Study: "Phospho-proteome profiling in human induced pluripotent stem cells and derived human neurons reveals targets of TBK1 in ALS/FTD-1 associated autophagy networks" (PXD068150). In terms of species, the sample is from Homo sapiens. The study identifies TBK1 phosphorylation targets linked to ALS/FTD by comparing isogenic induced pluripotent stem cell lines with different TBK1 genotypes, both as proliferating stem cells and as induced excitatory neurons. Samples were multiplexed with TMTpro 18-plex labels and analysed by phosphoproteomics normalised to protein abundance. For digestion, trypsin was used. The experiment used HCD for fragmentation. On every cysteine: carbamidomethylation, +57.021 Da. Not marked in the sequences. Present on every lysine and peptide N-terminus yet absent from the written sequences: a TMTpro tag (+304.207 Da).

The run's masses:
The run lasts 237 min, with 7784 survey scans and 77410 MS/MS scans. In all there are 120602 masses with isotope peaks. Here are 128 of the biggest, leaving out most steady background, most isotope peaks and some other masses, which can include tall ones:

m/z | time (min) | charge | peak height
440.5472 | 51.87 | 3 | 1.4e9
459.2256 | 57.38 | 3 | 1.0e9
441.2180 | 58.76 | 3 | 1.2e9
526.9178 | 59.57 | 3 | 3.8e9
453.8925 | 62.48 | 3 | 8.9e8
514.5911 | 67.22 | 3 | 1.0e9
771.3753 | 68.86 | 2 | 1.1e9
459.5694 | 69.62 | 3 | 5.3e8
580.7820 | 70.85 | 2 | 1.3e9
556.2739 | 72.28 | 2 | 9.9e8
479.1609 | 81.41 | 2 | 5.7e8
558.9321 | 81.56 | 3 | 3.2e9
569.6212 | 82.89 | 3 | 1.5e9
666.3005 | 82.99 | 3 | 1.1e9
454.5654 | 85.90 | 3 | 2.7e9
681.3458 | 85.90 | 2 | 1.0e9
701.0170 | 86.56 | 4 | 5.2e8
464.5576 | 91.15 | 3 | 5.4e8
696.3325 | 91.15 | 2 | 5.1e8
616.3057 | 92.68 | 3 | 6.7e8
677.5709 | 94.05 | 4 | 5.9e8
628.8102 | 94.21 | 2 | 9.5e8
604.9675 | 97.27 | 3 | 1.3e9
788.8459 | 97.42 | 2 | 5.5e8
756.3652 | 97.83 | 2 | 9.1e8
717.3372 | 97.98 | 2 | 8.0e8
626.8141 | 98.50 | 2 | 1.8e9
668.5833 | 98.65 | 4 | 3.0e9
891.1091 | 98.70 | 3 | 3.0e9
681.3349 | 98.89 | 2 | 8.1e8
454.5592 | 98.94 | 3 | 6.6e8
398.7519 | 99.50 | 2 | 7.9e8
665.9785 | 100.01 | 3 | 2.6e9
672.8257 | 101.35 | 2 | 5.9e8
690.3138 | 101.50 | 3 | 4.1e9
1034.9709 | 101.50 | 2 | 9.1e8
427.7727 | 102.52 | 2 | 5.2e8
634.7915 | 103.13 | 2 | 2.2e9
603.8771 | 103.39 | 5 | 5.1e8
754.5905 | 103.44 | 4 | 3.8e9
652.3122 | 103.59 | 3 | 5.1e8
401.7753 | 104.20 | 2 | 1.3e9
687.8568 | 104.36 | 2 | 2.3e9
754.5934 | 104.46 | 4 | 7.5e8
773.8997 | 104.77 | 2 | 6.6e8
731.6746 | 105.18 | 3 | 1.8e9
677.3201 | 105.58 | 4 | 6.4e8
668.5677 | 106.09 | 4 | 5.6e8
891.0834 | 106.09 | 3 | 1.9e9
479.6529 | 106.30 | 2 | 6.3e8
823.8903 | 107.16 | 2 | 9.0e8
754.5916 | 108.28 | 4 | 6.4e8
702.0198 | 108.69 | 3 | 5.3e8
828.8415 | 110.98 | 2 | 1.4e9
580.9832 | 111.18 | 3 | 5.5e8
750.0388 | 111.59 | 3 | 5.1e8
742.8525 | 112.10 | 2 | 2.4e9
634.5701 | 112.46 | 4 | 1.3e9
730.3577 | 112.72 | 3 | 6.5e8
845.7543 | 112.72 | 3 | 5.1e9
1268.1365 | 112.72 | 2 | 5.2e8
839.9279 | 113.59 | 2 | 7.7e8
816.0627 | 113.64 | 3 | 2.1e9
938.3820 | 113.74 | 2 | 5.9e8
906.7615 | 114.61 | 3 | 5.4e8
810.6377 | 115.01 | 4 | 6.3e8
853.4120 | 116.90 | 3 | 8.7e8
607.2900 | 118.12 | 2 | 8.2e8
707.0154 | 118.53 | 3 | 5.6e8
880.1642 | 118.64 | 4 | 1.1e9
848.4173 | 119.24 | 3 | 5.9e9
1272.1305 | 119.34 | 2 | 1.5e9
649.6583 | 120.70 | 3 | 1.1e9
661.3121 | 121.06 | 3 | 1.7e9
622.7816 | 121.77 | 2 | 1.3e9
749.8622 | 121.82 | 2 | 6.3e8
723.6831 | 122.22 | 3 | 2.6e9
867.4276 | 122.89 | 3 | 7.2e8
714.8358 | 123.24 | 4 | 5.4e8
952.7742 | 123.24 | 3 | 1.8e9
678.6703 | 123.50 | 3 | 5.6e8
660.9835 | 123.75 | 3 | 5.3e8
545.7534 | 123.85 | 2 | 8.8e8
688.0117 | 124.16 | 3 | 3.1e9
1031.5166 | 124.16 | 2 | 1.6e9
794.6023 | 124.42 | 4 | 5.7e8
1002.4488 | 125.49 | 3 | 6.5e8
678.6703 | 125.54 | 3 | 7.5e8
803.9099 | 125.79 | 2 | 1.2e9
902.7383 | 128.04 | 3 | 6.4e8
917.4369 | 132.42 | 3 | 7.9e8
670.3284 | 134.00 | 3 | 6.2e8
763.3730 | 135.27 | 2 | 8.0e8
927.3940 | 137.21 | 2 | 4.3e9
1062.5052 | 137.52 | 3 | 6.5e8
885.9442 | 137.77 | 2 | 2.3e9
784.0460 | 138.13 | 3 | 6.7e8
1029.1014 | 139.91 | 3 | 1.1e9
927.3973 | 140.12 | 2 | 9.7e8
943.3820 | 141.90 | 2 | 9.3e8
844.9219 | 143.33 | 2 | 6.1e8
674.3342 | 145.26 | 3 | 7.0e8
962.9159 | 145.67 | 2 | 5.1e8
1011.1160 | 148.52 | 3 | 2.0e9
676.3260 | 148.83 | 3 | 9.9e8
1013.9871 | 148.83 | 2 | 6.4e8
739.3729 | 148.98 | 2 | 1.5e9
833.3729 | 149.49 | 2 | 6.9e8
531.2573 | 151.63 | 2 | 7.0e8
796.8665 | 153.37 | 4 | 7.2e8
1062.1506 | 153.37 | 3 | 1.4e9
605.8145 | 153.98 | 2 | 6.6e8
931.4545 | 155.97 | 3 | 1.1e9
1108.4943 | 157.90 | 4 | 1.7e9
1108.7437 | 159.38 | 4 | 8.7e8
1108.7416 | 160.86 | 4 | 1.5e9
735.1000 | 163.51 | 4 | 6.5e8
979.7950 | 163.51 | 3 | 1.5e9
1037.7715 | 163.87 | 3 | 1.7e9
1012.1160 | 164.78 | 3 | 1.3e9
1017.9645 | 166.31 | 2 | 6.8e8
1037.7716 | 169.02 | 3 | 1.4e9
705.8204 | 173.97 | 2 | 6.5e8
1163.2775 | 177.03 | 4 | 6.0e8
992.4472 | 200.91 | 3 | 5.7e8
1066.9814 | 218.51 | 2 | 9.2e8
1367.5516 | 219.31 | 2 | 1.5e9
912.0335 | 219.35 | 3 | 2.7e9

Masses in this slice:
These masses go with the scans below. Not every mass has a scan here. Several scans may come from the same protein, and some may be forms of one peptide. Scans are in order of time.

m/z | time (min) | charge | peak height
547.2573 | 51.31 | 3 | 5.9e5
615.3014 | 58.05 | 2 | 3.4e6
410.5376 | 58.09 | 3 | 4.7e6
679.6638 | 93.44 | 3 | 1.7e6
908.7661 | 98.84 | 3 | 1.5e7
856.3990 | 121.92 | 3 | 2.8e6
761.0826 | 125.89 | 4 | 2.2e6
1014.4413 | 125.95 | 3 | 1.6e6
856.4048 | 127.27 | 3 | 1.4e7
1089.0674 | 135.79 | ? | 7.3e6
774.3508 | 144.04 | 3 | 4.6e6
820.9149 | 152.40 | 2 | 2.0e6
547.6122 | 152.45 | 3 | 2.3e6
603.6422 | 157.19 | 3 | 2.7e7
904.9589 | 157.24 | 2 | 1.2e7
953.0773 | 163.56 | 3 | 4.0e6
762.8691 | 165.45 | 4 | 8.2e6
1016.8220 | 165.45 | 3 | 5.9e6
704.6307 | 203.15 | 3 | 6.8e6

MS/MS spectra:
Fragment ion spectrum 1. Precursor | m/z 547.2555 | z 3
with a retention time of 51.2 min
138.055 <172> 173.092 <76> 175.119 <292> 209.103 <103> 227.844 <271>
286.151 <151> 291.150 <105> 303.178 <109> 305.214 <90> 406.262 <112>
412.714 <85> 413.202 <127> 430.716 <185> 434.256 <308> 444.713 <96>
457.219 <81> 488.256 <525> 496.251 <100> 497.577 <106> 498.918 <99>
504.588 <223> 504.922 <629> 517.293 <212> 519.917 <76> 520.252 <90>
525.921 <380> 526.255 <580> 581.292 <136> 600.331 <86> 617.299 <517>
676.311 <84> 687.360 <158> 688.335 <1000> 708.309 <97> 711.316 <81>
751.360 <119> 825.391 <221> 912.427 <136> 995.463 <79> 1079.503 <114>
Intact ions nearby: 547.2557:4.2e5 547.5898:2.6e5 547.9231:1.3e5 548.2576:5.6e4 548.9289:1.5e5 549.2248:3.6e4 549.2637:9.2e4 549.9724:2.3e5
Candidate: EM[Oxidation]M[Oxidation]SHAEGQQR
Confidence: very high, 99%
Could also be: none
From: Oxysterol-binding protein-related protein 11 (OSBPL11, Q9BXB4)
Matched peaks: {"y1": 175.119, "int. HA": 209.103, "y2-NH3": 286.151, "y2": 303.178, "tag ion": 305.214, "a1": 406.262, "y7^2+": 413.202, "b1": 434.256, "y4": 488.256, "b2-CH4SO": 517.293, "prec-CH4SO^3+": 525.921, "prec-CH4SO^3+ isotope": 526.255, "b2": 581.292, "y5": 617.299, "y6": 688.335, "b4-CH4SO": 751.360, "y7": 825.391, "y8": 912.427, "y9-CH4SO": 995.463}

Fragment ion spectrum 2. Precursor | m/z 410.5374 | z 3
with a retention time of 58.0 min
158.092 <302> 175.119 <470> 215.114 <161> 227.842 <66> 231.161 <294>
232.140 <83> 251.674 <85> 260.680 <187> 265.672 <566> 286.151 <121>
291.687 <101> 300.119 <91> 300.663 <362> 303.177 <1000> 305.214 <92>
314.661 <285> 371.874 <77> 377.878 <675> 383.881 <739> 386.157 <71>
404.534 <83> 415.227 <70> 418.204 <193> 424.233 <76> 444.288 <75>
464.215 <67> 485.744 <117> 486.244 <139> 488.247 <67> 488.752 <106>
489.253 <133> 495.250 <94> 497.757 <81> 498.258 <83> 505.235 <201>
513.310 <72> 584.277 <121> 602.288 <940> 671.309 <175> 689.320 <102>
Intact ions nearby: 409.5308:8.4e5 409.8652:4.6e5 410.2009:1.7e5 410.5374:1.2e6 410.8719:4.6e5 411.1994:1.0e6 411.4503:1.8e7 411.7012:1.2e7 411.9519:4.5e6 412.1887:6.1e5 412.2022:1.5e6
Candidate: RS[Phospho]PSDAGR
Confidence: very high, 98%
Could also be: none
From: Neuron navigator 2 (NAV2, Q8IVL1)
Matched peaks: {"y1-NH3": 158.092, "y1": 175.119, "y2-NH3": 215.114, "b1^2+": 231.161, "y2": 232.140, "b2-H3PO4^2+": 265.672, "y3-NH3": 286.151, "int. PSD": 300.119, "y3": 303.177, "tag ion": 305.214, "b2^2+": 314.661, "prec-H3PO4^3+": 377.878, "prec-H2O^3+": 404.534, "b5-H3PO4^2+": 415.227, "y4": 418.204, "b5^2+": 464.215, "y5": 505.235, "y6-H2O": 584.277, "y6": 602.288, "y7-H3PO4": 671.309}

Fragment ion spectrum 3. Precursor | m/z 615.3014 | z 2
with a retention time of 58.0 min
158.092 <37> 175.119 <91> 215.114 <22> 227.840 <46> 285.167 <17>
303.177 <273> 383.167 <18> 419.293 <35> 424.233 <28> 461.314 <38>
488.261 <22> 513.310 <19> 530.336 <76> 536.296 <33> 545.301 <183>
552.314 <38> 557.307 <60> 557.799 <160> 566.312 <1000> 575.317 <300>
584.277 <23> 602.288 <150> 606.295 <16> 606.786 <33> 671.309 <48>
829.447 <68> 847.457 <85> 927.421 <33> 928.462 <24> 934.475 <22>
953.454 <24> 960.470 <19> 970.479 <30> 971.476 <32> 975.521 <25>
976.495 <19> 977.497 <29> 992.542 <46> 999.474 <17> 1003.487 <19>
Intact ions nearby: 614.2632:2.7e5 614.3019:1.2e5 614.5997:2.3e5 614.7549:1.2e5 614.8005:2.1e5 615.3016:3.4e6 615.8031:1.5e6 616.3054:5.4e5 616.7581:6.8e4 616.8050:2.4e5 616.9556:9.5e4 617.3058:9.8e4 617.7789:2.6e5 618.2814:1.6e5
Same neutral mass as scan 2, at another charge and at about the same time. The peaks in common include scan 2's y1, y3 and y6.
Candidate: RS[Phospho]PSDAGR
Confidence: moderate, 65%
Could also be: none
From: Neuron navigator 2 (NAV2, Q8IVL1), if the peptide is right
Matched peaks: {"y1-NH3": 158.092, "y1": 175.119, "y2-NH3": 215.114, "y3-H2O": 285.167, "y3": 303.177, "b1": 461.314, "b2-H3PO4": 530.336, "prec-H3PO4^2+": 566.312, "y6-H2O": 584.277, "y6": 602.288, "prec-H2O^2+": 606.295, "prec-NH3^2+": 606.786, "y7-H3PO4": 671.309, "b5-H3PO4": 829.447, "b5": 927.421}

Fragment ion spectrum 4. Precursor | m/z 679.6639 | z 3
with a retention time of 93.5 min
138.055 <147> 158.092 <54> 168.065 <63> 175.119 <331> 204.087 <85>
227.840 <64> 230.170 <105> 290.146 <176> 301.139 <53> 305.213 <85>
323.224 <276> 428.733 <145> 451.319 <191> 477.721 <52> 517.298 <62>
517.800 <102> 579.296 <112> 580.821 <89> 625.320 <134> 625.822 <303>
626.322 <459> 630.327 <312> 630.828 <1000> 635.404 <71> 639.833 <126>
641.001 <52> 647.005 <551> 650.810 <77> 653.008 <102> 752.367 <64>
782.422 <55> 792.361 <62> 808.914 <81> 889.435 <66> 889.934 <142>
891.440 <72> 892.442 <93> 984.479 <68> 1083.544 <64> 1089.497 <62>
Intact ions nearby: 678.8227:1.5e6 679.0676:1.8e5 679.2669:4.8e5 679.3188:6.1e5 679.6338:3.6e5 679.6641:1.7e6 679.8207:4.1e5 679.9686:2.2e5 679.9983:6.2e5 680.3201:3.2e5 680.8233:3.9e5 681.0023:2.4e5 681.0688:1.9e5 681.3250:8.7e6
Candidate: RNPS[Phospho]DVSDESDK
Confidence: high, 90%
Could also be: none
From: Neuron navigator 2 (NAV2, Q8IVL1)
Matched peaks: {"tag ion": 305.213, "b5-H3PO4^2+": 428.733, "y1": 451.319, "b5^2+": 477.721, "b8-H3PO4^2+": 579.296, "prec-H3PO4^3+": 647.005, "y4": 782.422, "y6": 984.479, "y7": 1083.544}

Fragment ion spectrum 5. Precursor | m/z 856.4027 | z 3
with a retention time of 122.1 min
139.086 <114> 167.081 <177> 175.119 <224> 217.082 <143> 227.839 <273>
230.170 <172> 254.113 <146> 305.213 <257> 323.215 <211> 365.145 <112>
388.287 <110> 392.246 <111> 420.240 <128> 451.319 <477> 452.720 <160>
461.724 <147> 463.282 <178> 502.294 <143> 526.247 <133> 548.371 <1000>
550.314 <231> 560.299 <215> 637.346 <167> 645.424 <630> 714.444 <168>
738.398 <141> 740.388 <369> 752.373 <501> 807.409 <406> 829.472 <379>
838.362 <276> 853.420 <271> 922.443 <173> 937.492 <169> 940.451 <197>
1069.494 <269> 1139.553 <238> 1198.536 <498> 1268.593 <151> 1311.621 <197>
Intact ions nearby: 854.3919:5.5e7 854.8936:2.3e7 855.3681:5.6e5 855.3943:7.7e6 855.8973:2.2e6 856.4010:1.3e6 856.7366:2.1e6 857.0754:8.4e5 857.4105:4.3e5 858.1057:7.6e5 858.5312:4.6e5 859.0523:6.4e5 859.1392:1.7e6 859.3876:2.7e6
Candidate: SASSDTSEELNSQDS[Phospho]PPK
Confidence: very high, 99%
Could also be: none
From: Na(+)/H(+) exchange regulatory cofactor NHE-RF1 (NHERF1, O14745)
Matched peaks: {"int. DT": 217.082, "tag ion": 305.213, "y3^2+": 323.215, "b1": 392.246, "y1": 451.319, "b2": 463.282, "y2": 548.371, "b3": 550.314, "b4": 637.346, "y3": 645.424, "y4-H3PO4": 714.444, "b5": 752.373, "y5-H3PO4": 829.472, "b6": 853.420, "b7-H2O": 922.443, "b7": 940.451, "b8": 1069.494, "b9": 1198.536, "b10": 1311.621}

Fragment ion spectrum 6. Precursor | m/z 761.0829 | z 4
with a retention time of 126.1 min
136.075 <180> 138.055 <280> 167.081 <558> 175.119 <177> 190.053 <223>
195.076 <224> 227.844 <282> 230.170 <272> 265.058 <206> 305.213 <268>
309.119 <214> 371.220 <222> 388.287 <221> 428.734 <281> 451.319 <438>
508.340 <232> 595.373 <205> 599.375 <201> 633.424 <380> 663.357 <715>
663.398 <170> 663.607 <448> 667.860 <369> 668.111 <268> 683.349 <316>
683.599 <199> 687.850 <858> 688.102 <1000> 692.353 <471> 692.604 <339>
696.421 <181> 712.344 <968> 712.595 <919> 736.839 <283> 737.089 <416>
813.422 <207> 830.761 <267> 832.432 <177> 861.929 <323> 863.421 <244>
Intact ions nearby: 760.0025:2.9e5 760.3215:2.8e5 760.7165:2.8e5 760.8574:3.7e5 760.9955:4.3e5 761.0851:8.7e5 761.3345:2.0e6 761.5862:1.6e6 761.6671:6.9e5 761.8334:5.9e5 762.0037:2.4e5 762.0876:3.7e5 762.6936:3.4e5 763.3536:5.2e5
Candidate: RNPS[Phospho]DVS[Phospho]DES[Phospho]DKS[Phospho]TSGK
Confidence: high, 95%
Could also be: none
From: Neuron navigator 2 (NAV2, Q8IVL1)
Matched peaks: {"tag ion": 305.213, "b4-H3PO4^2+": 371.220, "b5-H3PO4^2+": 428.734, "y1": 451.319, "y2": 508.340, "y3": 595.373, "y6-H3PO4^2+": 599.375, "y11^3+": 663.607, "y4": 696.421, "y5": 863.421}

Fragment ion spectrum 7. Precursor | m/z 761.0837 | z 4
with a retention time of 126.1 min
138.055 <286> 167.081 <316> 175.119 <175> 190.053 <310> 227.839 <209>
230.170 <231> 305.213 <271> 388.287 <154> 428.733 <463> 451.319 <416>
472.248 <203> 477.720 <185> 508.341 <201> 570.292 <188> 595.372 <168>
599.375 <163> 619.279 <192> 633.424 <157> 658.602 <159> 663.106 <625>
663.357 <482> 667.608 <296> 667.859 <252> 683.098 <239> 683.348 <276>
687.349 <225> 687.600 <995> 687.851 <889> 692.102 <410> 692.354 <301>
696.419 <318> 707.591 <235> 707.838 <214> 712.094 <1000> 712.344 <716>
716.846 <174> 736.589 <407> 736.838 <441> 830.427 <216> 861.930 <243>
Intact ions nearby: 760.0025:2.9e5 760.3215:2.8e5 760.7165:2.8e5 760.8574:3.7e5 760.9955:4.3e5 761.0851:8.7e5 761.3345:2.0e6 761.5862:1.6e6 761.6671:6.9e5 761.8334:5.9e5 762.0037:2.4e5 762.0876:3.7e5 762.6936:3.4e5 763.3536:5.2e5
Same precursor as scan 6 and at about the same time. The peaks in common include that scan's y1, y2, y3 and y4.
Candidate: RNPS[Phospho]DVS[Phospho]DES[Phospho]DKS[Phospho]TSGK
Confidence: moderate, 80%
Could also be: none
From: Neuron navigator 2 (NAV2, Q8IVL1), if the peptide is right
Matched peaks: {"tag ion": 305.213, "b5-H3PO4^2+": 428.733, "y1": 451.319, "b5^2+": 477.720, "y2": 508.341, "y3": 595.372, "y6-H3PO4^2+": 599.375, "b8-H3PO4^2+": 619.279, "y4": 696.419, "prec-H3PO4^4+": 736.589, "prec-H3PO4^4+ isotope": 736.838}

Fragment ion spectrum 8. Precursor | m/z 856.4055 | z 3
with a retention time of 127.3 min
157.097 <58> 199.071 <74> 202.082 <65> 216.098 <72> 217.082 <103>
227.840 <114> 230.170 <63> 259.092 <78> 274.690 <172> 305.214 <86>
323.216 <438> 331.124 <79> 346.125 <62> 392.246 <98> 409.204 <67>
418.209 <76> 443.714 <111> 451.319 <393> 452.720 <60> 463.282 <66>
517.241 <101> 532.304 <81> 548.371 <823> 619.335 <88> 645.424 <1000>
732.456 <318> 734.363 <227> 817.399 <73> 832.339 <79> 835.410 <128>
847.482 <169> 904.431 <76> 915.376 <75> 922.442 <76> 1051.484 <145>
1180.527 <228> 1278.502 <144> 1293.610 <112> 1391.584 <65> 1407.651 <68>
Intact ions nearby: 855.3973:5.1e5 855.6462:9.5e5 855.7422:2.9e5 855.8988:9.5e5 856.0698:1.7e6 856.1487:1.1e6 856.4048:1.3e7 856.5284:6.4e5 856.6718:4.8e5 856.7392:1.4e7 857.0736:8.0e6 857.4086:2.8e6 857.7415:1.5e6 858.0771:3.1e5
The same precursor as scan 5, but 5 min later. A modification may sit on another residue here, which would move the fragments between the two sites. Recurring here: scan 5's b1, b2, y1, y2, y3 and y3^2+.
Candidate: SAS[Phospho]SDTSEELNSQDSPPK
Confidence: moderate, 75%
Could also be: SASS[Phospho]DTSEELNSQDSPPK - very low, 20%
The doubt is over which residue is modified.
From: Na(+)/H(+) exchange regulatory cofactor NHE-RF1 (NHERF1, O14745)
Matched peaks for the leading candidate: {"int. DT-H2O": 199.071, "int. NS": 202.082, "int. SQ": 216.098, "int. DT": 217.082, "int. EE": 259.092, "y2^2+": 274.690, "tag ion": 305.214, "y3^2+": 323.216, "int. SQD": 331.124, "int. SEE": 346.125, "b1": 392.246, "y1": 451.319, "b2": 463.282, "b3-H3PO4": 532.304, "y2": 548.371, "b4-H3PO4": 619.335, "y3": 645.424, "y4": 732.456, "b5-H3PO4": 734.363, "b5": 832.339, "b6-H3PO4": 835.410, "y5": 847.482, "b6-H2O": 915.376, "b7-H3PO4": 922.442, "b8-H3PO4": 1051.484, "b9-H3PO4": 1180.527, "b9": 1278.502, "b10-H3PO4": 1293.610, "b10": 1391.584, "b11-H3PO4": 1407.651}

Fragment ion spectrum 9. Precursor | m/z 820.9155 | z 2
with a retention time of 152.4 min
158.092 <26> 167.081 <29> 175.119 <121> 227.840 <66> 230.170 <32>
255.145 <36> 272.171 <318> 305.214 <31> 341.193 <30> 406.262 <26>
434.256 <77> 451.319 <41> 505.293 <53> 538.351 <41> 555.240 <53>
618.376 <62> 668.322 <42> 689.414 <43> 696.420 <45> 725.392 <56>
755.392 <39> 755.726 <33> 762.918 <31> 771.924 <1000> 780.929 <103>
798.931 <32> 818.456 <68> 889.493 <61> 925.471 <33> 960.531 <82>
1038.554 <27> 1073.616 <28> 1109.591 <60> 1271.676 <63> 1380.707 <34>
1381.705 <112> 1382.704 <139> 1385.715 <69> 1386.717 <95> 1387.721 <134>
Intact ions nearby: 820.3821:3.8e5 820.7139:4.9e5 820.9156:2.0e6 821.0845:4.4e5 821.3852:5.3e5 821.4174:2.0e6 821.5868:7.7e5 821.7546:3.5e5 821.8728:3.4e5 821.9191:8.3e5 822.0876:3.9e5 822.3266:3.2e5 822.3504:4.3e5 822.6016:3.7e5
Candidate: EALAEAALES[Phospho]PR
Confidence: very high, 99%
Could also be: none
From: Na(+)/H(+) exchange regulatory cofactor NHE-RF1 (NHERF1, O14745)
Matched peaks: {"y1-NH3": 158.092, "y1": 175.119, "y2-NH3": 255.145, "y2": 272.171, "tag ion": 305.214, "y3-H3PO4": 341.193, "a1": 406.262, "b1": 434.256, "b2": 505.293, "b3": 618.376, "b4": 689.414, "y7-H3PO4": 725.392, "prec-H3PO4^2+": 771.924, "b5": 818.456, "b6": 889.493, "y9-H3PO4": 925.471, "b7": 960.531, "y10-H3PO4": 1038.554, "b8": 1073.616, "y11-H3PO4": 1109.591, "b10-H3PO4": 1271.676}

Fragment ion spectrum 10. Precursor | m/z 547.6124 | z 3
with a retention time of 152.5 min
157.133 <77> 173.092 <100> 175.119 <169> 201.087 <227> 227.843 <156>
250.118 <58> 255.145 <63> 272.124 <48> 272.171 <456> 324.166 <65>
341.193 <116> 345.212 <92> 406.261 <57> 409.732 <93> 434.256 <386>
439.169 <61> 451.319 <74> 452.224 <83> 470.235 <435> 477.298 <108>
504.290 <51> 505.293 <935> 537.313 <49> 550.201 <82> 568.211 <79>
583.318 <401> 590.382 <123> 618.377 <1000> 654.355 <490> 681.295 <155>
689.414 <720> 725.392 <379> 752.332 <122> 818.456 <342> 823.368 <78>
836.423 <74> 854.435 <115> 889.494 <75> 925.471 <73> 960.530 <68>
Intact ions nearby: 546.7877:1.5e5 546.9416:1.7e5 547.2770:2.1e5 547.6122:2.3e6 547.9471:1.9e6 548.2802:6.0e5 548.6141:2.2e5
Same neutral mass as scan 9, at another charge and at about the same time. Recurring here: scan 9's b2, b3, b4, b5, b6, b7, y1 and y2.
Candidate: EALAEAALES[Phospho]PR
Confidence: very high, 99%
Could also be: none
From: Na(+)/H(+) exchange regulatory cofactor NHE-RF1 (NHERF1, O14745)
Matched peaks: {"int. AE-CO": 173.092, "y1": 175.119, "int. AE": 201.087, "y2-NH3": 255.145, "int. AEA": 272.124, "y2": 272.171, "y3-H3PO4": 341.193, "a1": 406.261, "b1": 434.256, "y3": 439.169, "y4-H3PO4": 470.235, "a2": 477.298, "b2": 505.293, "y4-H2O": 550.201, "y4": 568.211, "y5-H3PO4": 583.318, "a3": 590.382, "b3": 618.377, "y6-H3PO4": 654.355, "y5": 681.295, "b4": 689.414, "y7-H3PO4": 725.392, "y6": 752.332, "b5": 818.456, "y7": 823.368, "y8-H3PO4": 854.435, "b6": 889.494, "y9-H3PO4": 925.471, "b7": 960.530}

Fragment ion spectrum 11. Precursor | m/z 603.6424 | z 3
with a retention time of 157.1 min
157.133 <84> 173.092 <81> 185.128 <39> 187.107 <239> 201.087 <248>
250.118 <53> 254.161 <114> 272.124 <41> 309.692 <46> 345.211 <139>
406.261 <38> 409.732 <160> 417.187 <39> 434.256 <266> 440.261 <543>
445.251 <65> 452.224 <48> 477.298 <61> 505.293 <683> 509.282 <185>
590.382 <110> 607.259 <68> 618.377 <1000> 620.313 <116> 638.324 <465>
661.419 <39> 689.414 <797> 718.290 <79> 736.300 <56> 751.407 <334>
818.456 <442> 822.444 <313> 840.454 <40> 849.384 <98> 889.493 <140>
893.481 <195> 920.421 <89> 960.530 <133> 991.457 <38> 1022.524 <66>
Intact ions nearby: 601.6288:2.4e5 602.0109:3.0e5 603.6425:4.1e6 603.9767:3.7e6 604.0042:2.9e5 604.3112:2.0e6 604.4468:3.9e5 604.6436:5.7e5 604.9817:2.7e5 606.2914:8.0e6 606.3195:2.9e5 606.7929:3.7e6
Relative to scan 9, the neutral mass is about 168.09 Da heavier. The peaks in common include that scan's b1, b2, b3, b4, b5, b6 and b7. Shifted by that mass: that scan's y2 to 440.261 (y4 here).
Candidate: EALAEAALES[Phospho]PRPA
Confidence: very high, 99%
Could also be: none
From: Na(+)/H(+) exchange regulatory cofactor NHE-RF1 (NHERF1, O14745)
Matched peaks: {"int. AL-CO": 157.133, "int. AE-CO": 173.092, "int. AL": 185.128, "y2": 187.107, "int. AE": 201.087, "int. PR": 254.161, "int. AEA": 272.124, "a1": 406.261, "b1": 434.256, "y4": 440.261, "a2": 477.298, "b2": 505.293, "y5-H3PO4": 509.282, "a3": 590.382, "y5": 607.259, "b3": 618.377, "y6-H3PO4": 638.324, "a4": 661.419, "b4": 689.414, "y6-H2O": 718.290, "y6": 736.300, "y7-H3PO4": 751.407, "b5": 818.456, "y8-H3PO4": 822.444, "y7": 849.384, "b6": 889.493, "y9-H3PO4": 893.481, "y8": 920.421, "b7": 960.530, "y9": 991.457, "y10-H3PO4": 1022.524}

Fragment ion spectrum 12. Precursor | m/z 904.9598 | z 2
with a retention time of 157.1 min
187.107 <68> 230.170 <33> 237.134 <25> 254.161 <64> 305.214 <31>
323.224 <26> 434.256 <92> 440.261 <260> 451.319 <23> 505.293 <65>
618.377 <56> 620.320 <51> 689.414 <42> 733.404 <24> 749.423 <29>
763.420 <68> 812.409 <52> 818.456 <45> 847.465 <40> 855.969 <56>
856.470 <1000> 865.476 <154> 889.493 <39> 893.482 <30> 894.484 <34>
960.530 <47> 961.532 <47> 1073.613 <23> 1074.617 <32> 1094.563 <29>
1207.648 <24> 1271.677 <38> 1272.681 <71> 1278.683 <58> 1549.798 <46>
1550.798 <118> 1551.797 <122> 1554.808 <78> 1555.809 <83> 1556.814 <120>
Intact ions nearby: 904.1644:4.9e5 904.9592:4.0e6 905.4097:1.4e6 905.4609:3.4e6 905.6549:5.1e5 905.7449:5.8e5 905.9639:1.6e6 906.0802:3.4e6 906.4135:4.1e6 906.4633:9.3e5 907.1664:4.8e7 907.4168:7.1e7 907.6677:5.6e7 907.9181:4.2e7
The same neutral mass as scan 11, at another charge and at about the same time. Shared peaks include scan 11's b2, b3, b4, b5, b6, b7, y2 and y4.
Candidate: EALAEAALES[Phospho]PRPA
Confidence: very high, 99%
Could also be: none
From: Na(+)/H(+) exchange regulatory cofactor NHE-RF1 (NHERF1, O14745)
Matched peaks: {"y2": 187.107, "tag ion": 305.214, "b1": 434.256, "y4": 440.261, "b2": 505.293, "b3": 618.377, "b4": 689.414, "b5": 818.456, "prec-H3PO4^2+": 855.969, "b6": 889.493, "y9-H3PO4": 893.482, "y9-H3PO4 isotope": 894.484, "b7": 960.530, "b7 isotope": 961.532, "b8": 1073.613, "b10-H3PO4": 1271.677}

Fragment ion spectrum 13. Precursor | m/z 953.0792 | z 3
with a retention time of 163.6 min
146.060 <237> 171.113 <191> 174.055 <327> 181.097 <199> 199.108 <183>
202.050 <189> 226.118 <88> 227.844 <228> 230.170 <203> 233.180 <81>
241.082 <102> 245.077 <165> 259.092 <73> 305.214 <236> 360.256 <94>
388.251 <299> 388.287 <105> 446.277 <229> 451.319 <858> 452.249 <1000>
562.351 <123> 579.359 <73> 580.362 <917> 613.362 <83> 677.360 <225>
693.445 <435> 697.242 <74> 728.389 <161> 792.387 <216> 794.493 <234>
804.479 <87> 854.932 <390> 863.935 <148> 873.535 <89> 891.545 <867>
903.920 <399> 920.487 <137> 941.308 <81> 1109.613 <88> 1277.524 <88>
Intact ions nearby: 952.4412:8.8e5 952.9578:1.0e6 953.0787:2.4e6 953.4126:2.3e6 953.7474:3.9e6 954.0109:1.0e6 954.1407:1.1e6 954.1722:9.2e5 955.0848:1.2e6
Candidate: not identified

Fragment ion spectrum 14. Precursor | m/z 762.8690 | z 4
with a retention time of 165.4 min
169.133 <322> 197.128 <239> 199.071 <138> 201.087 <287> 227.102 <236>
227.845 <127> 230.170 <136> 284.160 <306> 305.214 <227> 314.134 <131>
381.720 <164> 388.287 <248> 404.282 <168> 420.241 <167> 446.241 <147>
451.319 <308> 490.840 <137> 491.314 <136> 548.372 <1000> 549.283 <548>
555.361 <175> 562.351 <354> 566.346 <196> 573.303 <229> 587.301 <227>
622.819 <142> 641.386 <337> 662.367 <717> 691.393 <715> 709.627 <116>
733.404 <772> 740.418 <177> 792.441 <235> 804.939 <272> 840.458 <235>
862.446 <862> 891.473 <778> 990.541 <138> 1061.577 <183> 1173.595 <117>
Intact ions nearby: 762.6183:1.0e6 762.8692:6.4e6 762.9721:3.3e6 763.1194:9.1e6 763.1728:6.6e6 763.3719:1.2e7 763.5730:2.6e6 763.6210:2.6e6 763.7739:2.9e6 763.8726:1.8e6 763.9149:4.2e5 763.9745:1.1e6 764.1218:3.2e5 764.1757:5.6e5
Candidate: DELAELS[Phospho]EAES[Phospho]EGDEKPK
Confidence: very high, 99%
Could also be: none
From: Chromodomain-helicase-DNA-binding protein 9 (CHD9, Q3L8U1)
Matched peaks: {"int. AE": 201.087, "tag ion": 305.214, "b1": 420.241, "y1": 451.319, "y3^2+": 490.840, "y2": 548.372, "b2": 549.283, "y4^2+": 555.361, "int. EK": 562.351, "y6^2+": 641.386, "b3": 662.367, "b4": 733.404, "y8-H3PO4^2+": 740.418, "y9-H3PO4^2+": 804.939, "y10-H3PO4^2+": 840.458, "b5": 862.446, "b8-H3PO4": 1173.595}

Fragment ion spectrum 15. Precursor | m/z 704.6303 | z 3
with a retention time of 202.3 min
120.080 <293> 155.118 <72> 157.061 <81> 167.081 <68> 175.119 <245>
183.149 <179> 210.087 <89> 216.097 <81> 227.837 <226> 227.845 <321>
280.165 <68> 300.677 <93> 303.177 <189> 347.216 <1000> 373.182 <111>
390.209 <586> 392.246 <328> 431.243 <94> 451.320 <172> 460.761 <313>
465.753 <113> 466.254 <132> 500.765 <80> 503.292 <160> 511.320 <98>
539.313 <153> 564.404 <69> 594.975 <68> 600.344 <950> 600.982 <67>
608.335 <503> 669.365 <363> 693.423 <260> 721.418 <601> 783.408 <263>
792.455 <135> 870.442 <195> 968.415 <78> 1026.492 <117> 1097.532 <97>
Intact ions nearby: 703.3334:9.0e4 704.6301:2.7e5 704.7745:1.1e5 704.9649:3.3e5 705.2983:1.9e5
Candidate: SFS[Phospho]LASS[Phospho]SNS[Phospho]PISQR
Confidence: low, 55%
Could also be: SFS[Phospho]LAS[Phospho]SSNS[Phospho]PISQR - low, 45%
The doubt is over which residue is modified.
From: Oxysterol-binding protein-related protein 11 (OSBPL11, Q9BXB4)
Matched peaks for the leading candidate: {"F immonium": 120.080, "y1": 175.119, "int. SQ": 216.097, "y5^2+": 300.677, "y2": 303.177, "y3-NH3": 373.182, "y3": 390.209, "b1": 392.246, "y4": 503.292, "a2": 511.320, "b2": 539.313, "y5": 600.344, "b3-H3PO4": 608.335, "y6-H3PO4": 669.365, "b4-H3PO4": 721.418, "y7-H3PO4": 783.408, "b5-H3PO4": 792.455, "y8-H3PO4": 870.442, "y8": 968.415}

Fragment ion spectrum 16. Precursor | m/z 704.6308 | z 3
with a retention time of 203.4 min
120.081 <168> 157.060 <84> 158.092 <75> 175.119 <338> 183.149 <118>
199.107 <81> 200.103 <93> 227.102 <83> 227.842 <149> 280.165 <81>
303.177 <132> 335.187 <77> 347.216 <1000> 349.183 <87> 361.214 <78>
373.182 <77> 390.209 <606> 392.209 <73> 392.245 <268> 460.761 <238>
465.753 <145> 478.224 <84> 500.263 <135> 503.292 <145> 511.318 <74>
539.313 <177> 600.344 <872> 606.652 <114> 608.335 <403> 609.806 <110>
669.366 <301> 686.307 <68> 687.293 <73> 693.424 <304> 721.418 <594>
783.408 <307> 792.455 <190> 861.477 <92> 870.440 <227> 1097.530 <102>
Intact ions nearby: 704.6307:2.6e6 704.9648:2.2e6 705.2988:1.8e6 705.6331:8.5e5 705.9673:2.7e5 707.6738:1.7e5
Candidate: SFS[Phospho]LASS[Phospho]SNS[Phospho]PISQR
Confidence: low, 50%
Could also be: SFS[Phospho]LAS[Phospho]SSNS[Phospho]PISQR - low, 45%
The doubt is over which residue is modified.
From: Oxysterol-binding protein-related protein 11 (OSBPL11, Q9BXB4)
Matched peaks for the leading candidate: {"F immonium": 120.081, "y1-NH3": 158.092, "y1": 175.119, "y2": 303.177, "y6-H3PO4^2+": 335.187, "y3-NH3": 373.182, "y3": 390.209, "y7-H3PO4^2+": 392.209, "b1": 392.245, "y4": 503.292, "a2": 511.318, "b2": 539.313, "y5": 600.344, "b3-H3PO4": 608.335, "y6-H3PO4": 669.366, "b4-H3PO4": 721.418, "y7-H3PO4": 783.408, "b5-H3PO4": 792.455, "y8-H3PO4": 870.440}

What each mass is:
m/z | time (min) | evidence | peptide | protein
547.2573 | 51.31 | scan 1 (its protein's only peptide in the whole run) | EM[Oxidation]M[Oxidation]SHAEGQQR | OSBPL11 (rests on one peptide)
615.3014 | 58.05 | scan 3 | RS[Phospho]PSDAGR (uncertain) | NAV2, if the peptide is right
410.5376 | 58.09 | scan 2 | RS[Phospho]PSDAGR | NAV2
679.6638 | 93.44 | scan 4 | RNPS[Phospho]DVSDESDK | NAV2
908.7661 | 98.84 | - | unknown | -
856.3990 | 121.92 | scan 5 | SASSDTSEELNSQDS[Phospho]PPK | NHERF1
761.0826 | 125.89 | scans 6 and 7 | RNPS[Phospho]DVS[Phospho]DES[Phospho]DKS[Phospho]TSGK | NAV2
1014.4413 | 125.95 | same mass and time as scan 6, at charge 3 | RNPS[Phospho]DVS[Phospho]DES[Phospho]DKS[Phospho]TSGK | NAV2
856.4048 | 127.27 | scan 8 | SAS[Phospho]SDTSEELNSQDSPPK (site uncertain) | NHERF1
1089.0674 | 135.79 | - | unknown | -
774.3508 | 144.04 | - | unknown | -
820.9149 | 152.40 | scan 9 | EALAEAALES[Phospho]PR | NHERF1
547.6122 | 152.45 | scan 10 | EALAEAALES[Phospho]PR | NHERF1
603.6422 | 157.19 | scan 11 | EALAEAALES[Phospho]PRPA | NHERF1
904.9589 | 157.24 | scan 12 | EALAEAALES[Phospho]PRPA | NHERF1
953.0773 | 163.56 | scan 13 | unknown | -
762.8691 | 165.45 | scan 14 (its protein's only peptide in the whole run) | DELAELS[Phospho]EAES[Phospho]EGDEKPK | CHD9 (rests on one peptide)
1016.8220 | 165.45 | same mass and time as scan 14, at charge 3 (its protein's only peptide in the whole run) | DELAELS[Phospho]EAES[Phospho]EGDEKPK | CHD9 (rests on one peptide)
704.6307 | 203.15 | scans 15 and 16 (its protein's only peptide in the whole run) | SFS[Phospho]LASS[Phospho]SNS[Phospho]PISQR (site uncertain) | OSBPL11 (rests on one peptide)

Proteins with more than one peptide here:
- Scans 1, 15 and 16: 2 peptides of Oxysterol-binding protein-related protein 11 (OSBPL11, Q9BXB4). These scans cover residues 172-186 and 222-232 of its 747 residues.
- Scans 2, 4 and 6: 3 peptides of Neuron navigator 2 (NAV2, Q8IVL1). These scans cover residues 1033-1049 and 1112-1119 of its 2488 residues. Scans 3 and 7 may belong here too.
- Scans 5, 8, 9, 10, 11 and 12: 3 peptides of Na(+)/H(+) exchange regulatory cofactor NHE-RF1 (NHERF1, O14745). These scans cover residues 271-284 and 288-305 of its 358 residues.